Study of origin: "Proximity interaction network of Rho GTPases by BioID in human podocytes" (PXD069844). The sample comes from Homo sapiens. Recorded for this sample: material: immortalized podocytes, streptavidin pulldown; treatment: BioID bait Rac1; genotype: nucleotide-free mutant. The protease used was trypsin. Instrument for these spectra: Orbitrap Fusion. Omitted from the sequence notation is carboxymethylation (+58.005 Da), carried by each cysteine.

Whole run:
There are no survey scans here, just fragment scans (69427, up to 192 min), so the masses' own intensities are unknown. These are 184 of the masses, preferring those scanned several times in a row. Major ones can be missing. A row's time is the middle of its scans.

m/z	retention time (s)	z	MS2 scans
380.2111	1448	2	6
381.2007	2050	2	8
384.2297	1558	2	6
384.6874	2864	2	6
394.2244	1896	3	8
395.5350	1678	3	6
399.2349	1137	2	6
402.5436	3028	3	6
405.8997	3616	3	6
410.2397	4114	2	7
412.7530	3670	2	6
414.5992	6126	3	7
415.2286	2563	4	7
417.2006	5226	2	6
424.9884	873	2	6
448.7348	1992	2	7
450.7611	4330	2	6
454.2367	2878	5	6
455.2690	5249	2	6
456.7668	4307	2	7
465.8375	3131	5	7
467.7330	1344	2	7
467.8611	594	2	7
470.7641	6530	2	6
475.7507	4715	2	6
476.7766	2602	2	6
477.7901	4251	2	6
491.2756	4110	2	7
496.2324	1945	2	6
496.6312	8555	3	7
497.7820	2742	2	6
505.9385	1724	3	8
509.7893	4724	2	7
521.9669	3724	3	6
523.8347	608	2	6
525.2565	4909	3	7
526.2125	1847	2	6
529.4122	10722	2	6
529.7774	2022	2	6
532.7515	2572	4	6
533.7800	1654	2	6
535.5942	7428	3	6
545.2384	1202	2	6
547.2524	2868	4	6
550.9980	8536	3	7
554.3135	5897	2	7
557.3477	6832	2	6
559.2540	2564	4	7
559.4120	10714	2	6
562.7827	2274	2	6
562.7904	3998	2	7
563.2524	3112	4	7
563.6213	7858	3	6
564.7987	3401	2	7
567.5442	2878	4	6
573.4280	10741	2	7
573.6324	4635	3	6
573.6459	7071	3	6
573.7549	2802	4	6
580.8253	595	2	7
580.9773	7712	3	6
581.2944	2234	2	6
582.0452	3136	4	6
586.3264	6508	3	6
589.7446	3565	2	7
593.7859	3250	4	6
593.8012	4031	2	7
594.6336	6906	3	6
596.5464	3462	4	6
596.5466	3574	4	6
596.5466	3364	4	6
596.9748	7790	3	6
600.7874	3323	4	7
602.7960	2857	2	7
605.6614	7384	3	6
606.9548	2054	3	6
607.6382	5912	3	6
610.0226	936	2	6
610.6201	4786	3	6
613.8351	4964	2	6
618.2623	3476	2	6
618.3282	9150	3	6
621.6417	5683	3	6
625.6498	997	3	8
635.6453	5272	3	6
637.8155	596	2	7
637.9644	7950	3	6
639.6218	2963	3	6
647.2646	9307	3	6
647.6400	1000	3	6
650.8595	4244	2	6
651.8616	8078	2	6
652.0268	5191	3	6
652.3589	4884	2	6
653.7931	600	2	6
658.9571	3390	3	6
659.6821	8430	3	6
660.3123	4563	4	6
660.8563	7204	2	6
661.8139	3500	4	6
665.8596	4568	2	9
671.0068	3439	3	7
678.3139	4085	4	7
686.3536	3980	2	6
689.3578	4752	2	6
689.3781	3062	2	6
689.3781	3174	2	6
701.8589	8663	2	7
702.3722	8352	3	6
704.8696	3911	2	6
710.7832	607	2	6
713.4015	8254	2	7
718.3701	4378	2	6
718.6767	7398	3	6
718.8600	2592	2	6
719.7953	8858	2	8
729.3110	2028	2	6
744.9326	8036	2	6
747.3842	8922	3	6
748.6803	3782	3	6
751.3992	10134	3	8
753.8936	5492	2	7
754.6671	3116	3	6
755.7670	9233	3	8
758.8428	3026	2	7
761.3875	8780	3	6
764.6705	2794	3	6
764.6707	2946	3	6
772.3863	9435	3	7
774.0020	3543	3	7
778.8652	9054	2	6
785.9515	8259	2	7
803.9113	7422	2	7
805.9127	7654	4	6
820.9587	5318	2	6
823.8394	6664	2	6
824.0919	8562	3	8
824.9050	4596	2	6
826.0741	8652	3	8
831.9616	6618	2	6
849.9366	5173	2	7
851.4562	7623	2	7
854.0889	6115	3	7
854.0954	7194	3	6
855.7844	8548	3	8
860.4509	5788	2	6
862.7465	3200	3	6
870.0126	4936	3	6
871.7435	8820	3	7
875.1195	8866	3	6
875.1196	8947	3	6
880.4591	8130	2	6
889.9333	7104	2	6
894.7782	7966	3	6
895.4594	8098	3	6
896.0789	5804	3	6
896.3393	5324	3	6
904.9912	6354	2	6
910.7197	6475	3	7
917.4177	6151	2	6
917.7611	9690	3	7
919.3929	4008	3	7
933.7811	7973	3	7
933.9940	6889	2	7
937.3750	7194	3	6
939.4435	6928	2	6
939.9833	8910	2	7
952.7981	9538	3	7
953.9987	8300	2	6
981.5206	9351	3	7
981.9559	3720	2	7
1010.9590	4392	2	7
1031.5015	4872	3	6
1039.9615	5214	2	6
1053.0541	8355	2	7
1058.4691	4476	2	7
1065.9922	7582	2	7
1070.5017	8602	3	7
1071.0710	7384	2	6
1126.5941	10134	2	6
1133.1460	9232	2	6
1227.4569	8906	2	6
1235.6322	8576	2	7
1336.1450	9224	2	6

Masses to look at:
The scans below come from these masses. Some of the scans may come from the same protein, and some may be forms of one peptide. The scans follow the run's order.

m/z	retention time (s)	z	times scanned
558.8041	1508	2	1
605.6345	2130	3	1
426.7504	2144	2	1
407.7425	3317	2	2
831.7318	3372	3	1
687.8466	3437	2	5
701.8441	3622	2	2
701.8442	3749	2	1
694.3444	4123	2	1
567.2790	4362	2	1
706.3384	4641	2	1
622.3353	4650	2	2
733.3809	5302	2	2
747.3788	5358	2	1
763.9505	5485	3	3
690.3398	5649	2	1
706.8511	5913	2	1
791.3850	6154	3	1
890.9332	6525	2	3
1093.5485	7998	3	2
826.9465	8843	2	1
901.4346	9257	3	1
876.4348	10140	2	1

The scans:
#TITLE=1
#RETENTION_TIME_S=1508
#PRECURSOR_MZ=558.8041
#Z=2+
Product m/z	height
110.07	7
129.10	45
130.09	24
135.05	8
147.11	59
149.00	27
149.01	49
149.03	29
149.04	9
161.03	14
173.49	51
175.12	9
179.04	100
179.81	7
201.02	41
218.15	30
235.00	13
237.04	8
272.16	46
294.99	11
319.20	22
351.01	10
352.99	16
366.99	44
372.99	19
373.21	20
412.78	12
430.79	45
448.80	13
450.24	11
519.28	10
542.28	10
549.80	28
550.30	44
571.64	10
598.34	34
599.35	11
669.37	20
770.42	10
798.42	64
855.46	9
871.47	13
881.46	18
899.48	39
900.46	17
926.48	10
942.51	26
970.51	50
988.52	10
Peak identities: 147.11 y1+ | 218.15 y2+ | 319.20 y3+ | 519.28 y5+ | 598.34 b5+ | 669.37 b6+ | 798.42 b7+ | 899.48 b8+ | 450.24 b8++ | 970.51 b9+ | 129.10 y1-H2O+ | 130.09 y1-NH3+ | 942.51 y9-H2O+ | 881.46 b8-H2O+ | 770.42 a7+ | 871.47 a8+ | 549.80 parent-H2O++ | 550.30 parent-NH3++
Candidate peptides:
1. RLQAEAETAK: 99%
From: Sterile alpha motif domain-containing protein 12 (SAMD12, Q8N8I0)

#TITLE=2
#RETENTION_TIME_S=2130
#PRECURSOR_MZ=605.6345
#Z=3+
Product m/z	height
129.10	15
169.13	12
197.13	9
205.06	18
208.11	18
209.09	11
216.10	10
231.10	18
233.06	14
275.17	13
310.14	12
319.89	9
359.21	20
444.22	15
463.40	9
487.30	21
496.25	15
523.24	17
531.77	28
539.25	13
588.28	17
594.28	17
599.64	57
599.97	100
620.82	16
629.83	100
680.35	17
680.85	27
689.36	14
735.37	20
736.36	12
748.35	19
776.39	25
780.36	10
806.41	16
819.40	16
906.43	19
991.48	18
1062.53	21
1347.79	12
Peak identities: 359.21 y3+ | 487.30 y4+ | 689.36 y6+ | 776.39 y7+ | 991.48 y9+ | 496.25 y9++ | 1062.53 y10+ | 531.77 y10++ | 629.83 y12++ | 680.35 y13++ | 444.22 y8-NH3++ | 620.82 y12-H2O++ | 208.11 b2-H2O+ | 209.09 b2-NH3+ | 310.14 b3-NH3+ | 539.25 b5-H2O+ | 735.37 b7-H2O+ | 736.36 b7-NH3+ | 806.41 b8-H2O+ | 599.64 parent-H2O+++ | 599.97 parent-NH3+++ | 169.13 int PV-CO | 197.13 int PV | 216.10 int SQ | 231.10 int TE | 680.85 y13++ isotope
Candidate peptides:
1. QPTETPVASQSSDKPSR: 99%
From: Cell division cycle-associated protein 3 (CDCA3, Q99618)

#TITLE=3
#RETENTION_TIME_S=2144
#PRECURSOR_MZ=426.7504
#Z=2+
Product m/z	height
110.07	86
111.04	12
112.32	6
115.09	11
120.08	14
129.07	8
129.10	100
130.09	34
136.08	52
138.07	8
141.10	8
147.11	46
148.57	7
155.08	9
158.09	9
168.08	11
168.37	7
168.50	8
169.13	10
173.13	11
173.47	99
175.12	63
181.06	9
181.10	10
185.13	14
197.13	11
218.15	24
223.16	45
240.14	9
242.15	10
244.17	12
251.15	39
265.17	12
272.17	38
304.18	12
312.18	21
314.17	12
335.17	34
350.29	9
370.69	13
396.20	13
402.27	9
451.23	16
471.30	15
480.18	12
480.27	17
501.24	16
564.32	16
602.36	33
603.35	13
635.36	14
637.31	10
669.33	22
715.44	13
Peak identities: 147.11 y1+ | 218.15 y2+ | 402.27 y4+ | 602.36 y6+ | 715.44 y7+ | 251.15 b2+ | 451.23 b4+ | 564.32 b5+ | 635.36 b6+ | 129.10 y1-H2O+ | 130.09 y1-NH3+ | 304.18 b3-H2O+ | 223.16 a2+ | 314.17 int LAE | 110.07 H immonium
Candidate peptides:
1. HLAELAAK: 99%
From: Protein shisa-9 (SHISA9, B4DS77)

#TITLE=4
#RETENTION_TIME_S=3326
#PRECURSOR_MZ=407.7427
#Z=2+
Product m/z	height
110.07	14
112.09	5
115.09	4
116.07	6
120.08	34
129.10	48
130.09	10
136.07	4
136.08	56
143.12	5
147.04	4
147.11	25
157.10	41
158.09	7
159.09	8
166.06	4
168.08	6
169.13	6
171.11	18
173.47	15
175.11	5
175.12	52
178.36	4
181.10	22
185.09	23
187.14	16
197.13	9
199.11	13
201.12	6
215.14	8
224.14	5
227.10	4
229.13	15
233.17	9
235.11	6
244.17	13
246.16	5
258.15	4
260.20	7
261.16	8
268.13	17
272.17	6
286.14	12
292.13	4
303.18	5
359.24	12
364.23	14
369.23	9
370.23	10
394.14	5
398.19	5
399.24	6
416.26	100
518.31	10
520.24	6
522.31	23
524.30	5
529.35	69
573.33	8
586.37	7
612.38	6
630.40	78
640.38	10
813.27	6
Peak identities: 175.12 y1+ | 246.16 y2+ | 359.24 y3+ | 416.26 y4+ | 529.35 y5+ | 630.40 y6+ | 364.23 y7++ | 185.09 b2+ | 286.14 b3+ | 158.09 y1-NH3+ | 229.13 y2-NH3+ | 612.38 y6-H2O+ | 268.13 b3-H2O+ | 157.10 a2+ | 258.15 a3+ | 399.24 parent-NH3++ | 143.12 int LG-CO | 171.11 int LG | 181.10 int PT-H2O | 187.14 int TL-CO | 197.13 int TL-H2O | 199.11 int PT | 215.14 int TL | 112.09 R-NH3 immonium
Candidate peptides:
1. SPTLGIAR: 99%
From: Cell division cycle-associated protein 3 (CDCA3, Q99618)

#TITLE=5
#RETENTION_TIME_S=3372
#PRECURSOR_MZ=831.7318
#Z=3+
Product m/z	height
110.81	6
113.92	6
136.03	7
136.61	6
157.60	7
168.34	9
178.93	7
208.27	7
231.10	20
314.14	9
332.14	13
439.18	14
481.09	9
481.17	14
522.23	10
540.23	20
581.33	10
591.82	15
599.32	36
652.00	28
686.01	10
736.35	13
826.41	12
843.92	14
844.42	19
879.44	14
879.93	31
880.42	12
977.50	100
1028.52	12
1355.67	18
Peak identities: 599.32 y5+ | 591.82 y10++ | 843.92 y15++ | 879.44 y16++ | 977.50 y18++ | 439.18 b4+ | 540.23 b5+ | 736.35 b7+ | 522.23 b5-H2O+ | 231.10 int TE | 844.42 y15++ isotope
Candidate peptides:
1. [Gln->pyro-Glu]-QPTETPVASQSSDKPSRDPETPR: 60%
From: Cell division cycle-associated protein 3 (CDCA3, Q99618), if the peptide is right

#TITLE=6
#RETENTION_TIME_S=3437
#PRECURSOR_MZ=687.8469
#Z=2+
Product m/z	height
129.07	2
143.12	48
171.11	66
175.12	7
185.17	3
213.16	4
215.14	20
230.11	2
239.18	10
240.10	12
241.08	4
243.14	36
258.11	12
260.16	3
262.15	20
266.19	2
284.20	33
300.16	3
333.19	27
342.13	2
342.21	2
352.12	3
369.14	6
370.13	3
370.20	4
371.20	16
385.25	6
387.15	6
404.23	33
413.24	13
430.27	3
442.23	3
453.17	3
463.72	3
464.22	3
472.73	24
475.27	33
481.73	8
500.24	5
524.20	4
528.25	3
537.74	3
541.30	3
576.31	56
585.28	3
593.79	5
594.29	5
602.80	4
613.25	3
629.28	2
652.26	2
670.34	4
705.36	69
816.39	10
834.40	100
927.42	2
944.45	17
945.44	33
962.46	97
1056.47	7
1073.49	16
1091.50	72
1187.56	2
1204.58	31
Peak identities: 175.12 y1+ | 262.15 y2+ | 333.19 y3+ | 404.23 y4+ | 475.27 y5+ | 576.31 y6+ | 705.36 y7+ | 834.40 y8+ | 962.46 y9+ | 481.73 y9++ | 1091.50 y10+ | 1204.58 y11+ | 602.80 y11++ | 171.11 b2+ | 284.20 b3+ | 413.24 b4+ | 541.30 b5+ | 670.34 b6+ | 816.39 y8-H2O+ | 944.45 y9-H2O+ | 945.44 y9-NH3+ | 472.73 y9-H2O++ | 1073.49 y10-H2O+ | 537.74 y10-NH3++ | 1187.56 y11-NH3+ | 593.79 y11-H2O++ | 594.29 y11-NH3++ | 266.19 b3-H2O+ | 143.12 a2+ | 385.25 a4+ | 185.17 int VL-CO | 213.16 int VL | 215.14 int LE-CO | 230.11 int AAS | 240.10 int EQ-H2O | 243.14 int LE | 258.11 int EQ | 342.21 int VLE | 369.14 int EQE-H2O | 371.20 int LEQ | 387.15 int EQE | 500.24 int LEQE
Candidate peptides:
1. AVLEQEETAAASR: 99%
From: Band 4.1-like protein 3 (EPB41L3, Q9Y2J2)

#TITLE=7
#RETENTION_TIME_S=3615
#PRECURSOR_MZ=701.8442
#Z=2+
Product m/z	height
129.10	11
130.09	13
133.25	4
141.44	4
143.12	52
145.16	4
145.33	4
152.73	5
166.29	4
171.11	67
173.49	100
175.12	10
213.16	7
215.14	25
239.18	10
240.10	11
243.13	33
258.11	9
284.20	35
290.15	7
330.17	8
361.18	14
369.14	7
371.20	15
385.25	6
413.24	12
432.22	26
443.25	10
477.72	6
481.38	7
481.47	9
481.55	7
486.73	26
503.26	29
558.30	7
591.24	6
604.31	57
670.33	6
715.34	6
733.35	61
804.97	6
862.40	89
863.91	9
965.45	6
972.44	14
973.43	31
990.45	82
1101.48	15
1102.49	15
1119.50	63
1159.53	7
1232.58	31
Relative to scan 6, the neutral mass is about 27.99 Da heavier. Recurring here: scan 6's b2+, b3+, b4+, b6+ and y1+. Moved by the same mass: scan 6's y2+ to 290.15, y3+ to 361.18, y4+ to 432.22, y5+ to 503.26, y6+ to 604.31.
Peak identities: 175.12 y1+ | 290.15 y2+ | 361.18 y3+ | 432.22 y4+ | 503.26 y5+ | 604.31 y6+ | 733.35 y7+ | 862.40 y8+ | 990.45 y9+ | 1119.50 y10+ | 1232.58 y11+ | 171.11 b2+ | 284.20 b3+ | 413.24 b4+ | 670.33 b6+ | 715.34 y7-H2O+ | 972.44 y9-H2O+ | 973.43 y9-NH3+ | 486.73 y9-H2O++ | 1101.48 y10-H2O+ | 143.12 a2+ | 385.25 a4+ | 213.16 int VL | 215.14 int LE-CO | 240.10 int EQ-H2O | 243.13 int LE | 258.11 int EQ | 371.20 int LEQ | 1102.49 y10-H2O+ isotope
Candidate peptides:
1. AVLEQEETAAAS[Formyl]R: 90%
From: Band 4.1-like protein 3 (EPB41L3, Q9Y2J2)

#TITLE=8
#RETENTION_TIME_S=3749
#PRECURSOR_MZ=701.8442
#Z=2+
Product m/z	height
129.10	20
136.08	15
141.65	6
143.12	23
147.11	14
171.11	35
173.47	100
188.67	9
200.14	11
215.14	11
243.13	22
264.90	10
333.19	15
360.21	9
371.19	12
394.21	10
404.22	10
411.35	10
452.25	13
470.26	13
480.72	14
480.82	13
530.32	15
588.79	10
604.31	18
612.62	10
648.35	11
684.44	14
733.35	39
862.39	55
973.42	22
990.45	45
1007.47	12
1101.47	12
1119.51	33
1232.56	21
Same precursor as scan 7, but 2 min later. A modification may sit on another residue here, which would move the fragments between the two sites. Recurring here: scan 7's b2+, y6+, y7+, y8+, y9+ and y10+.
Peak identities: 333.19 y3+ | 404.22 y4+ | 604.31 y6+ | 733.35 y7+ | 862.39 y8+ | 990.45 y9+ | 1119.51 y10+ | 171.11 b2+ | 973.42 y9-NH3+ | 1101.47 y10-H2O+ | 143.12 a2+ | 215.14 int LE-CO | 243.13 int LE | 371.19 int LEQ | 470.26 int VLEQ
Candidate peptides:
1. AVLEQEET[Formyl]AAASR: 85%
From: Band 4.1-like protein 3 (EPB41L3, Q9Y2J2)

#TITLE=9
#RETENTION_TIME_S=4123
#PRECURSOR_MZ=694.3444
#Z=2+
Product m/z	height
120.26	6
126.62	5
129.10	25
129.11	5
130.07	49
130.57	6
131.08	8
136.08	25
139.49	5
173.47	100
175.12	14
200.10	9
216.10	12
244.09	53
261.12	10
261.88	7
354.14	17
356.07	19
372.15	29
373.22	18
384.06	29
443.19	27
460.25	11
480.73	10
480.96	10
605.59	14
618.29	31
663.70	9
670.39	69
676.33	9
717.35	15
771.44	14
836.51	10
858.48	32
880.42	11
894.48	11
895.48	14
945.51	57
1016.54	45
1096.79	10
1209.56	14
Peak identities: 175.12 y1+ | 373.22 y3+ | 460.25 y4+ | 670.39 y6+ | 771.44 y7+ | 858.48 y8+ | 945.51 y9+ | 1016.54 y10+ | 244.09 b3+ | 372.15 b4+ | 443.19 b5+ | 354.14 b4-H2O+ | 216.10 a3+ | 200.10 int AQ
Candidate peptides:
1. [Formyl]-SGAQASSTPLSPTR: 65%
2. S[Formyl]GAQASSTPLSPTR: 15%
From: Prelamin-A/C (LMNA, P02545), if the peptide is right

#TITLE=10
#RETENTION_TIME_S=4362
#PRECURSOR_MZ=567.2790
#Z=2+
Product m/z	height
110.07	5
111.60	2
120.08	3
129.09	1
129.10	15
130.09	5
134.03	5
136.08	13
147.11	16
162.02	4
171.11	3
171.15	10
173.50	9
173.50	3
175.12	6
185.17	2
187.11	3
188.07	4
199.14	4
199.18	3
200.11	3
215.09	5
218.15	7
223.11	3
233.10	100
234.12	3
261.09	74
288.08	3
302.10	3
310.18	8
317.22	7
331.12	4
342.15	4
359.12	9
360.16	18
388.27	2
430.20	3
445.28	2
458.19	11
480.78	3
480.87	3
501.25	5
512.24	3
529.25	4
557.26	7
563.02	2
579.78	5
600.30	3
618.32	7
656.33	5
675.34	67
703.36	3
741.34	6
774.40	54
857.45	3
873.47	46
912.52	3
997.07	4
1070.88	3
Peak identities: 147.11 y1+ | 218.15 y2+ | 317.22 y3+ | 774.40 y7+ | 873.47 y8+ | 261.09 b2+ | 360.16 b3+ | 129.10 y1-H2O+ | 130.09 y1-NH3+ | 342.15 b3-H2O+ | 233.10 a2+ | 171.11 int VA | 458.19 int NDDL
Candidate peptides:
1. VCVNDDLVAK: 99%
From: Putative ATP-dependent RNA helicase TDRD12 (TDRD12, Q587J7)

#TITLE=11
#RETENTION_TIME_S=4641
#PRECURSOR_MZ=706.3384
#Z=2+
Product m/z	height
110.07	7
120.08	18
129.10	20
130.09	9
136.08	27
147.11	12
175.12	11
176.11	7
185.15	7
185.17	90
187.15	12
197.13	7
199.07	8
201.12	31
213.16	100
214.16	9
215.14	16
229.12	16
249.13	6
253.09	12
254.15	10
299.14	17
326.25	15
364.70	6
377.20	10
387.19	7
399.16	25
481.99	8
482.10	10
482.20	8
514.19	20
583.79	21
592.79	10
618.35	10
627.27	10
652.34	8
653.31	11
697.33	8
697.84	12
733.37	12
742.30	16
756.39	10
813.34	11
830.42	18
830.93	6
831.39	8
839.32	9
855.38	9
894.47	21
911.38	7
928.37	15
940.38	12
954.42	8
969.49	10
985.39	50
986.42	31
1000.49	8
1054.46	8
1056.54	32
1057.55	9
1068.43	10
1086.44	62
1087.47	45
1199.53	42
Peak identities: 399.16 y3+ | 514.19 y4+ | 627.27 y5+ | 742.30 y6+ | 813.34 y7+ | 928.37 y8+ | 985.39 y9+ | 1086.44 y10+ | 1199.53 y11+ | 213.16 b2+ | 326.25 b3+ | 1068.43 y10-H2O+ | 185.17 a2+ | 697.33 parent-H2O++ | 187.15 int IT-CO | 197.13 int IT-H2O | 201.12 int DI-CO | 215.14 int IT | 229.12 int DI | 253.09 int DH | 110.07 H immonium | 697.84 parent-H2O++ isotope
Candidate peptides:
1. IVITGDADIDHDQ: 99%
From: Band 4.1-like protein 3 (EPB41L3, Q9Y2J2) (or a close relative)

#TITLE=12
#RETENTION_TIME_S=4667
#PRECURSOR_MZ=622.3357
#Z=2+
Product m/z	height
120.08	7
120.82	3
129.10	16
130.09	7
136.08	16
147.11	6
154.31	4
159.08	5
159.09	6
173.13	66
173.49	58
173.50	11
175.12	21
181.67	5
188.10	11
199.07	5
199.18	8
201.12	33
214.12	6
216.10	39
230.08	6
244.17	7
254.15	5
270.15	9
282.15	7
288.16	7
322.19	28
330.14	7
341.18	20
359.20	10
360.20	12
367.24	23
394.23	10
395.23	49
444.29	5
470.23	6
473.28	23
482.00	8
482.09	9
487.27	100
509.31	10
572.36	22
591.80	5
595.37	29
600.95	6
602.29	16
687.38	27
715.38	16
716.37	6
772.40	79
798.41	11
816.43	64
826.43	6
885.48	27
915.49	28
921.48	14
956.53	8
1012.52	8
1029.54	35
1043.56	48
Peak identities: 175.12 y1+ | 487.27 y5+ | 602.29 y6+ | 715.38 y7+ | 772.40 y8+ | 885.48 y9+ | 956.53 y10+ | 1043.56 y11+ | 201.12 b2+ | 288.16 b3+ | 359.20 b4+ | 470.23 y5-NH3+ | 270.15 b3-H2O+ | 341.18 b4-H2O+ | 173.13 a2+ | 159.08 int SA
Candidate peptides:
1. TVSALGLDPSGAR: 99%
From: WD repeat-containing protein 70 (WDR70, Q9NW82)
Probably co-isolated: NTNVEDVLNAR, charge 2, m/z 622.82; its peaks: 216.10 b2+ | 330.14 b3+ | 360.20 y3+ | 473.28 y4+ | 572.36 y5+ | 687.38 y6+ | 816.43 y7+ | 915.49 y8+ | 1029.54 y9+

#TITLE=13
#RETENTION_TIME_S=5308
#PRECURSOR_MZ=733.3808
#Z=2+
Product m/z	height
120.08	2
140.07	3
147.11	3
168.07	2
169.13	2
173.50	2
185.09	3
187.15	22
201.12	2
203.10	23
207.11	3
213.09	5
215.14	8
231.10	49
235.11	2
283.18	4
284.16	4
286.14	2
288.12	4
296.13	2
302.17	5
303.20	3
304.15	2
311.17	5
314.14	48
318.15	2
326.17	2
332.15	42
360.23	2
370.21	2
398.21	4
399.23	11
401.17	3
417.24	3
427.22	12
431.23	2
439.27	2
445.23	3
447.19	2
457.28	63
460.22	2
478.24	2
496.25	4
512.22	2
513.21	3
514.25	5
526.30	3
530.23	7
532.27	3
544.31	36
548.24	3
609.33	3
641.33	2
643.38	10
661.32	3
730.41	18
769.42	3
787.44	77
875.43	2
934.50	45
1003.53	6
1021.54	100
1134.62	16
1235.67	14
Peak identities: 147.11 y1+ | 303.20 y3+ | 360.23 y4+ | 457.28 y5+ | 544.31 y6+ | 643.38 y7+ | 730.41 y8+ | 787.44 y9+ | 934.50 y10+ | 1021.54 y11+ | 1134.62 y12+ | 1235.67 y13+ | 231.10 b2+ | 332.15 b3+ | 445.23 b4+ | 532.27 b5+ | 526.30 y6-H2O+ | 769.42 y9-H2O+ | 1003.53 y11-H2O+ | 609.33 y13-H2O++ | 213.09 b2-H2O+ | 314.14 b3-H2O+ | 427.22 b4-H2O+ | 514.25 b5-H2O+ | 661.32 b6-H2O+ | 203.10 a2+ | 304.15 a3+ | 417.24 a4+ | 185.09 int SP | 187.15 int TI-CO | 201.12 int IS | 207.11 int SF-CO | 215.14 int TI | 235.11 int SF | 284.16 int VSP | 302.17 int TIS | 311.17 int PGGV | 120.08 F immonium
Candidate peptides:
1. TETISFGSVSPGGVK: 99%
From: Band 4.1-like protein 3 (EPB41L3, Q9Y2J2)

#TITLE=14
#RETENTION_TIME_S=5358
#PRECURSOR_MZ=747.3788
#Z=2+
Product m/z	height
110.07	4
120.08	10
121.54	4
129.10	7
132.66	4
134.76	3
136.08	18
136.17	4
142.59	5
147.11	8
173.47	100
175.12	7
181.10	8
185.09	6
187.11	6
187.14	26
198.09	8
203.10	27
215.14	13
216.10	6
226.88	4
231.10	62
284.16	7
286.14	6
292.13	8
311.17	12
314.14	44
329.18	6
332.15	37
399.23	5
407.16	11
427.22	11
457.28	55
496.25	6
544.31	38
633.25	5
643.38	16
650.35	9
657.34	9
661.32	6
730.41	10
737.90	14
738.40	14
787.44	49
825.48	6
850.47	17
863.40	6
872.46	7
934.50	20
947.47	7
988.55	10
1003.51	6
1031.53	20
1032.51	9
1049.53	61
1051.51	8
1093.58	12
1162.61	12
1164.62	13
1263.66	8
Compared with scan 13, the neutral mass is about 28.00 Da heavier. Recurring here: scan 13's b3+, y1+, y5+, y6+, y7+, y8+, y9+ and y10+. Shifted by that mass: that scan's y11+ to 1049.53, y12+ to 1162.61, y13+ to 1263.66.
Peak identities: 147.11 y1+ | 457.28 y5+ | 544.31 y6+ | 643.38 y7+ | 730.41 y8+ | 787.44 y9+ | 934.50 y10+ | 1049.53 y11+ | 1162.61 y12+ | 1263.66 y13+ | 231.10 b2+ | 332.15 b3+ | 129.10 y1-H2O+ | 1031.53 y11-H2O+ | 1032.51 y11-NH3+ | 314.14 b3-H2O+ | 427.22 b4-H2O+ | 203.10 a2+ | 185.09 int SP | 187.11 int SV | 187.14 int TI-CO | 215.14 int TI | 284.16 int VSP | 292.13 int FGS | 311.17 int PGGV | 407.16 int S[Formyl]FGS | 120.08 F immonium
Candidate peptides:
1. TETIS[Formyl]FGSVSPGGVK: 90%
From: Band 4.1-like protein 3 (EPB41L3, Q9Y2J2)

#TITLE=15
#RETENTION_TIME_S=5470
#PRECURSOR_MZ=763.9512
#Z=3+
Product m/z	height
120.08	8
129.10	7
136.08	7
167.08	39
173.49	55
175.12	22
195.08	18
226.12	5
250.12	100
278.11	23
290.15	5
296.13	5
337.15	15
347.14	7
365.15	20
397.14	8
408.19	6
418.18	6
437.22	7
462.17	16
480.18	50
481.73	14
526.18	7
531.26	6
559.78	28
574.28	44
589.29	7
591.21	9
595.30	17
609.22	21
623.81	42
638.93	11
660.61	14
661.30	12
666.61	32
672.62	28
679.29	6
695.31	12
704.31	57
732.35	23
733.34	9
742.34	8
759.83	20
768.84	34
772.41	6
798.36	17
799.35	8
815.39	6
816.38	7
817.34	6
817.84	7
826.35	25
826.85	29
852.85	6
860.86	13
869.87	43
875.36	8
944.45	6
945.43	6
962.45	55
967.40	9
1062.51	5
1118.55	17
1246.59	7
Peak identities: -
Candidate peptides: no peptide assigned

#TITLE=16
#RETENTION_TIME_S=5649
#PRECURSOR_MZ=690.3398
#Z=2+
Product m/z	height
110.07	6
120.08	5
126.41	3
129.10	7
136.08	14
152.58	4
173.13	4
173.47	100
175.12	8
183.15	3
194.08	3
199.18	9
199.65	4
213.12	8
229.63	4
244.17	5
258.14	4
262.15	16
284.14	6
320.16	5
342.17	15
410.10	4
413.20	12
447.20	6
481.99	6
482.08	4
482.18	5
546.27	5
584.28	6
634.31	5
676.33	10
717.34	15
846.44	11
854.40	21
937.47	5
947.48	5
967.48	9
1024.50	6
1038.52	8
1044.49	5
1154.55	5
Peak identities: 175.12 y1+ | 717.34 y6+ | 854.40 y7+ | 967.48 y8+ | 1038.52 y9+ | 584.28 y10++ | 213.12 b2+ | 342.17 b3+ | 413.20 b4+ | 110.07 H immonium
Candidate peptides:
1. [Acetyl]-AVEALHCGLNPR: 99%
From: Sterile alpha motif domain-containing protein 12 (SAMD12, Q8N8I0)

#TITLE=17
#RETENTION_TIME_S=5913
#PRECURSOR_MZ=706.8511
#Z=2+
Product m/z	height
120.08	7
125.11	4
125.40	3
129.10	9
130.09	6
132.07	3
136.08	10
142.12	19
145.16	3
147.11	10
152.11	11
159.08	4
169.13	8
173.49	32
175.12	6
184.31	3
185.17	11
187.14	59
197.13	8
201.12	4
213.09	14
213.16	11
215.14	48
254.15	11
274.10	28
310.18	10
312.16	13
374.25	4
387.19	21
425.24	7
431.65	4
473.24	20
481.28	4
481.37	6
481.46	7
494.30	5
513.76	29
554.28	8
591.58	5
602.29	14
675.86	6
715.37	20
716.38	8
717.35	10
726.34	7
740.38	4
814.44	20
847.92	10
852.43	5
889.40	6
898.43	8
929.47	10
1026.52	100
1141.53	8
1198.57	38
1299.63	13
Peak identities: 147.11 y1+ | 310.18 y2+ | 473.24 y3+ | 602.29 y4+ | 715.37 y5+ | 814.44 y6+ | 929.47 y7+ | 1026.52 y8+ | 513.76 y8++ | 1198.57 y10+ | 1299.63 y11+ | 215.14 b2+ | 387.19 b4+ | 129.10 y1-H2O+ | 130.09 y1-NH3+ | 197.13 b2-H2O+ | 254.15 b3-H2O+ | 187.14 a2+ | 159.08 int TG | 185.17 int VL-CO | 213.09 int DP | 213.16 int VL | 274.10 int TGD | 312.16 int PDV | 425.24 int PDVL | 554.28 int PDVLE | 136.08 Y immonium
Candidate peptides:
1. LTGDPDVLEYYK: 99%
From: GRB2-associated-binding protein 1 (GAB1, Q13480)

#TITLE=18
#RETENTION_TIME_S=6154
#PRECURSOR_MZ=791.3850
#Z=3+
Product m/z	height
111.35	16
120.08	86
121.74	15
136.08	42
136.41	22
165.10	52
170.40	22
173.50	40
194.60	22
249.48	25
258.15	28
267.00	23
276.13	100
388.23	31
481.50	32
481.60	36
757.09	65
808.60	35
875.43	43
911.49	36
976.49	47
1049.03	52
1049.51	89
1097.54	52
Peak identities: 388.23 y4+ | 911.49 y9+ | 1097.54 y11+ | 875.43 y17++ | 1049.03 y20++ | 276.13 b2+ | 258.15 int SLG | 120.08 F immonium
Candidate peptides:
1. FQFSLGSEEHLDAPTEPVSGPK: 60%
From: Nephrocystin-4 (NPHP4, O75161), if the peptide is right

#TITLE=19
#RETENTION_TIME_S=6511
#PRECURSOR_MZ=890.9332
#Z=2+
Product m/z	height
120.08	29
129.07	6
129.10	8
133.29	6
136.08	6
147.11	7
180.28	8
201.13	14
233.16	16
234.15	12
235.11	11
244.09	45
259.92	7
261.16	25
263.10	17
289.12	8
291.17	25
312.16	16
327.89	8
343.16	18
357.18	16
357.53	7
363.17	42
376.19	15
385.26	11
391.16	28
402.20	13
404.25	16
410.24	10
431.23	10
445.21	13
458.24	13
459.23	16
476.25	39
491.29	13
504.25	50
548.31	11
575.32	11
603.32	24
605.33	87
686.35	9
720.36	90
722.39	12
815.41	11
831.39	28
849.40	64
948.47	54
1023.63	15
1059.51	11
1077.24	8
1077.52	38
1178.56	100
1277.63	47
Peak identities: -
Candidate peptides: unknown

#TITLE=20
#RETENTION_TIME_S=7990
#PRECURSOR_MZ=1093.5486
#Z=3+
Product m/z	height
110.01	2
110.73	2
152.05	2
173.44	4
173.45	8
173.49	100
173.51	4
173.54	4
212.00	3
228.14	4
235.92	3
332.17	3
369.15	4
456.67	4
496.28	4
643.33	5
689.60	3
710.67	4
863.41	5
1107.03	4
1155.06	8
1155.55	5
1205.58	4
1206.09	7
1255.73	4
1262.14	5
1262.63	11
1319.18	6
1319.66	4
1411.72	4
Peak identities: -
Candidate peptides: unidentified

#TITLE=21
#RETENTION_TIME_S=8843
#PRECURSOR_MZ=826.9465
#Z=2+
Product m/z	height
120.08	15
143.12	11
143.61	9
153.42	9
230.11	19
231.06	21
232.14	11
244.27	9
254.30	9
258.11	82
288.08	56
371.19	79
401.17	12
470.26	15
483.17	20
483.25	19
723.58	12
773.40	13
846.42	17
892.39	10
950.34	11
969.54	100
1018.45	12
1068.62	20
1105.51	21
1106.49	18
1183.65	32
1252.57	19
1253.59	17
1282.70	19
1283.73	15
Peak identities: 232.14 y2+ | 969.54 y9+ | 1068.62 y10+ | 1183.65 y11+ | 1282.70 y12+ | 258.11 b3+ | 371.19 b4+ | 470.26 b5+ | 230.11 a3+
Candidate peptides:
1. [Formyl]-TGAIVDVPVGEELLGR: 40%
From: ATP synthase F(1) complex subunit alpha, mitochondrial (ATP5F1A, P25705), if the peptide is right

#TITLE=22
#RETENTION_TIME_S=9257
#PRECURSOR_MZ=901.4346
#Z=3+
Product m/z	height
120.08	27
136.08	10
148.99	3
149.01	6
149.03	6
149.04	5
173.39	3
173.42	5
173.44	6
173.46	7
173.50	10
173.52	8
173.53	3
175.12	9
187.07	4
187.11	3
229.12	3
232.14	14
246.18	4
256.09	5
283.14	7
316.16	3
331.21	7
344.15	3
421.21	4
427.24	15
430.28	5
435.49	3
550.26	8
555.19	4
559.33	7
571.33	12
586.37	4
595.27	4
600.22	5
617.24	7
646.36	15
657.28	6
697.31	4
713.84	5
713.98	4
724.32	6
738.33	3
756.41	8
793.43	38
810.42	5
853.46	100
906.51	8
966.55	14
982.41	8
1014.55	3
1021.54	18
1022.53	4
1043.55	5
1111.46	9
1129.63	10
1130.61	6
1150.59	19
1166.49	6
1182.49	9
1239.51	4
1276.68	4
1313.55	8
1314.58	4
Peak identities: 175.12 y1+ | 571.33 y5+ | 756.41 y7+ | 853.46 y8+ | 427.24 y8++ | 966.55 y9+ | 1276.68 y11+ | 1043.55 y18++ | 617.24 b6+ | 1166.49 b11+ | 1313.55 b12+ | 600.22 b6-NH3+ | 283.14 int PGQ | 421.21 int PPPE | 550.26 int PPPEE | 120.08 F immonium | 136.08 Y immonium
Candidate peptides:
1. CLGNGNPPPEEFLFYLPGQPEGIR: 90%
From: CD166 antigen (ALCAM, Q13740)

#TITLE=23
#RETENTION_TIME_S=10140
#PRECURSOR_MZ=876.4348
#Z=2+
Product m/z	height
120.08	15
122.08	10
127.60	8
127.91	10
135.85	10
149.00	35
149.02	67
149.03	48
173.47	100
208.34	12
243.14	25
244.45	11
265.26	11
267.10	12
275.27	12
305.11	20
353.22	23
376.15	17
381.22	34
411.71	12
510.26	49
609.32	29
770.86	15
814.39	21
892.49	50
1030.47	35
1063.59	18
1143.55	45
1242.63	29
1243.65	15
Peak identities: 814.39 y6+ | 1030.47 y8+ | 1143.55 y9+ | 1242.63 y10+ | 381.22 b4+ | 510.26 b5+ | 609.32 b6+ | 353.22 a4+
Candidate peptides:
1. [Gln->pyro-Glu]-QGVLEVLSEVECHLR: 90%
From: Nephrocystin-4 (NPHP4, O75161)

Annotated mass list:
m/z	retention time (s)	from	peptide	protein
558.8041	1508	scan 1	RLQAEAETAK	SAMD12
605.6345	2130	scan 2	QPTETPVASQSSDKPSR	CDCA3
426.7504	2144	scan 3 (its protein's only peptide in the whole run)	HLAELAAK	SHISA9 (rests on one peptide)
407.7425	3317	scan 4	SPTLGIAR	CDCA3
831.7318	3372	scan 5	[Gln->pyro-Glu]-QPTETPVASQSSDKPSRDPETPR (uncertain)	CDCA3, if the peptide is right
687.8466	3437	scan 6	AVLEQEETAAASR	EPB41L3
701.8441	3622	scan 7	AVLEQEETAAAS[Formyl]R	EPB41L3
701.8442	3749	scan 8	AVLEQEET[Formyl]AAASR	EPB41L3
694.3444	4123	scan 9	[Formyl]-SGAQASSTPLSPTR (uncertain)	LMNA, if the peptide is right
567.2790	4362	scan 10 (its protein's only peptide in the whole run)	VCVNDDLVAK	TDRD12 (rests on one peptide)
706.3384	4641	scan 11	IVITGDADIDHDQ	EPB41L3 (or a close relative)
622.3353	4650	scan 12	TVSALGLDPSGAR	WDR70
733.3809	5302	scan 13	TETISFGSVSPGGVK	EPB41L3
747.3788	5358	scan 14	TETIS[Formyl]FGSVSPGGVK	EPB41L3
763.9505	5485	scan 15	no label	-
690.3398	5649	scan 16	[Acetyl]-AVEALHCGLNPR	SAMD12
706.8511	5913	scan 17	LTGDPDVLEYYK	GAB1
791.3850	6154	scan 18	FQFSLGSEEHLDAPTEPVSGPK (uncertain)	NPHP4, if the peptide is right
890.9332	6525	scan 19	no label	-
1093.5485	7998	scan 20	no label	-
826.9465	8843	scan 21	[Formyl]-TGAIVDVPVGEELLGR (only a guess)	ATP5F1A, if the peptide is right
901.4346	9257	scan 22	CLGNGNPPPEEFLFYLPGQPEGIR	ALCAM
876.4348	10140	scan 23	[Gln->pyro-Glu]-QGVLEVLSEVECHLR	NPHP4

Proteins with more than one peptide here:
- Scans 1 and 16: 2 peptides of Sterile alpha motif domain-containing protein 12 (SAMD12, Q8N8I0). These scans cover residues 2-13 and 55-64 of its 201 residues.
- Scans 2 and 4: 2 peptides of Cell division cycle-associated protein 3 (CDCA3, Q99618). These scans cover residues 68-75 and 157-173 of its 268 residues. Scan 5 may belong here too.
- Scans 6, 7, 8, 11, 13 and 14: 3 peptides of Band 4.1-like protein 3 (EPB41L3, Q9Y2J2). These scans cover residues 912-924, 953-967 and 1039-1051 of its 1087 residues. 1 of the peptides could also come from a close relative.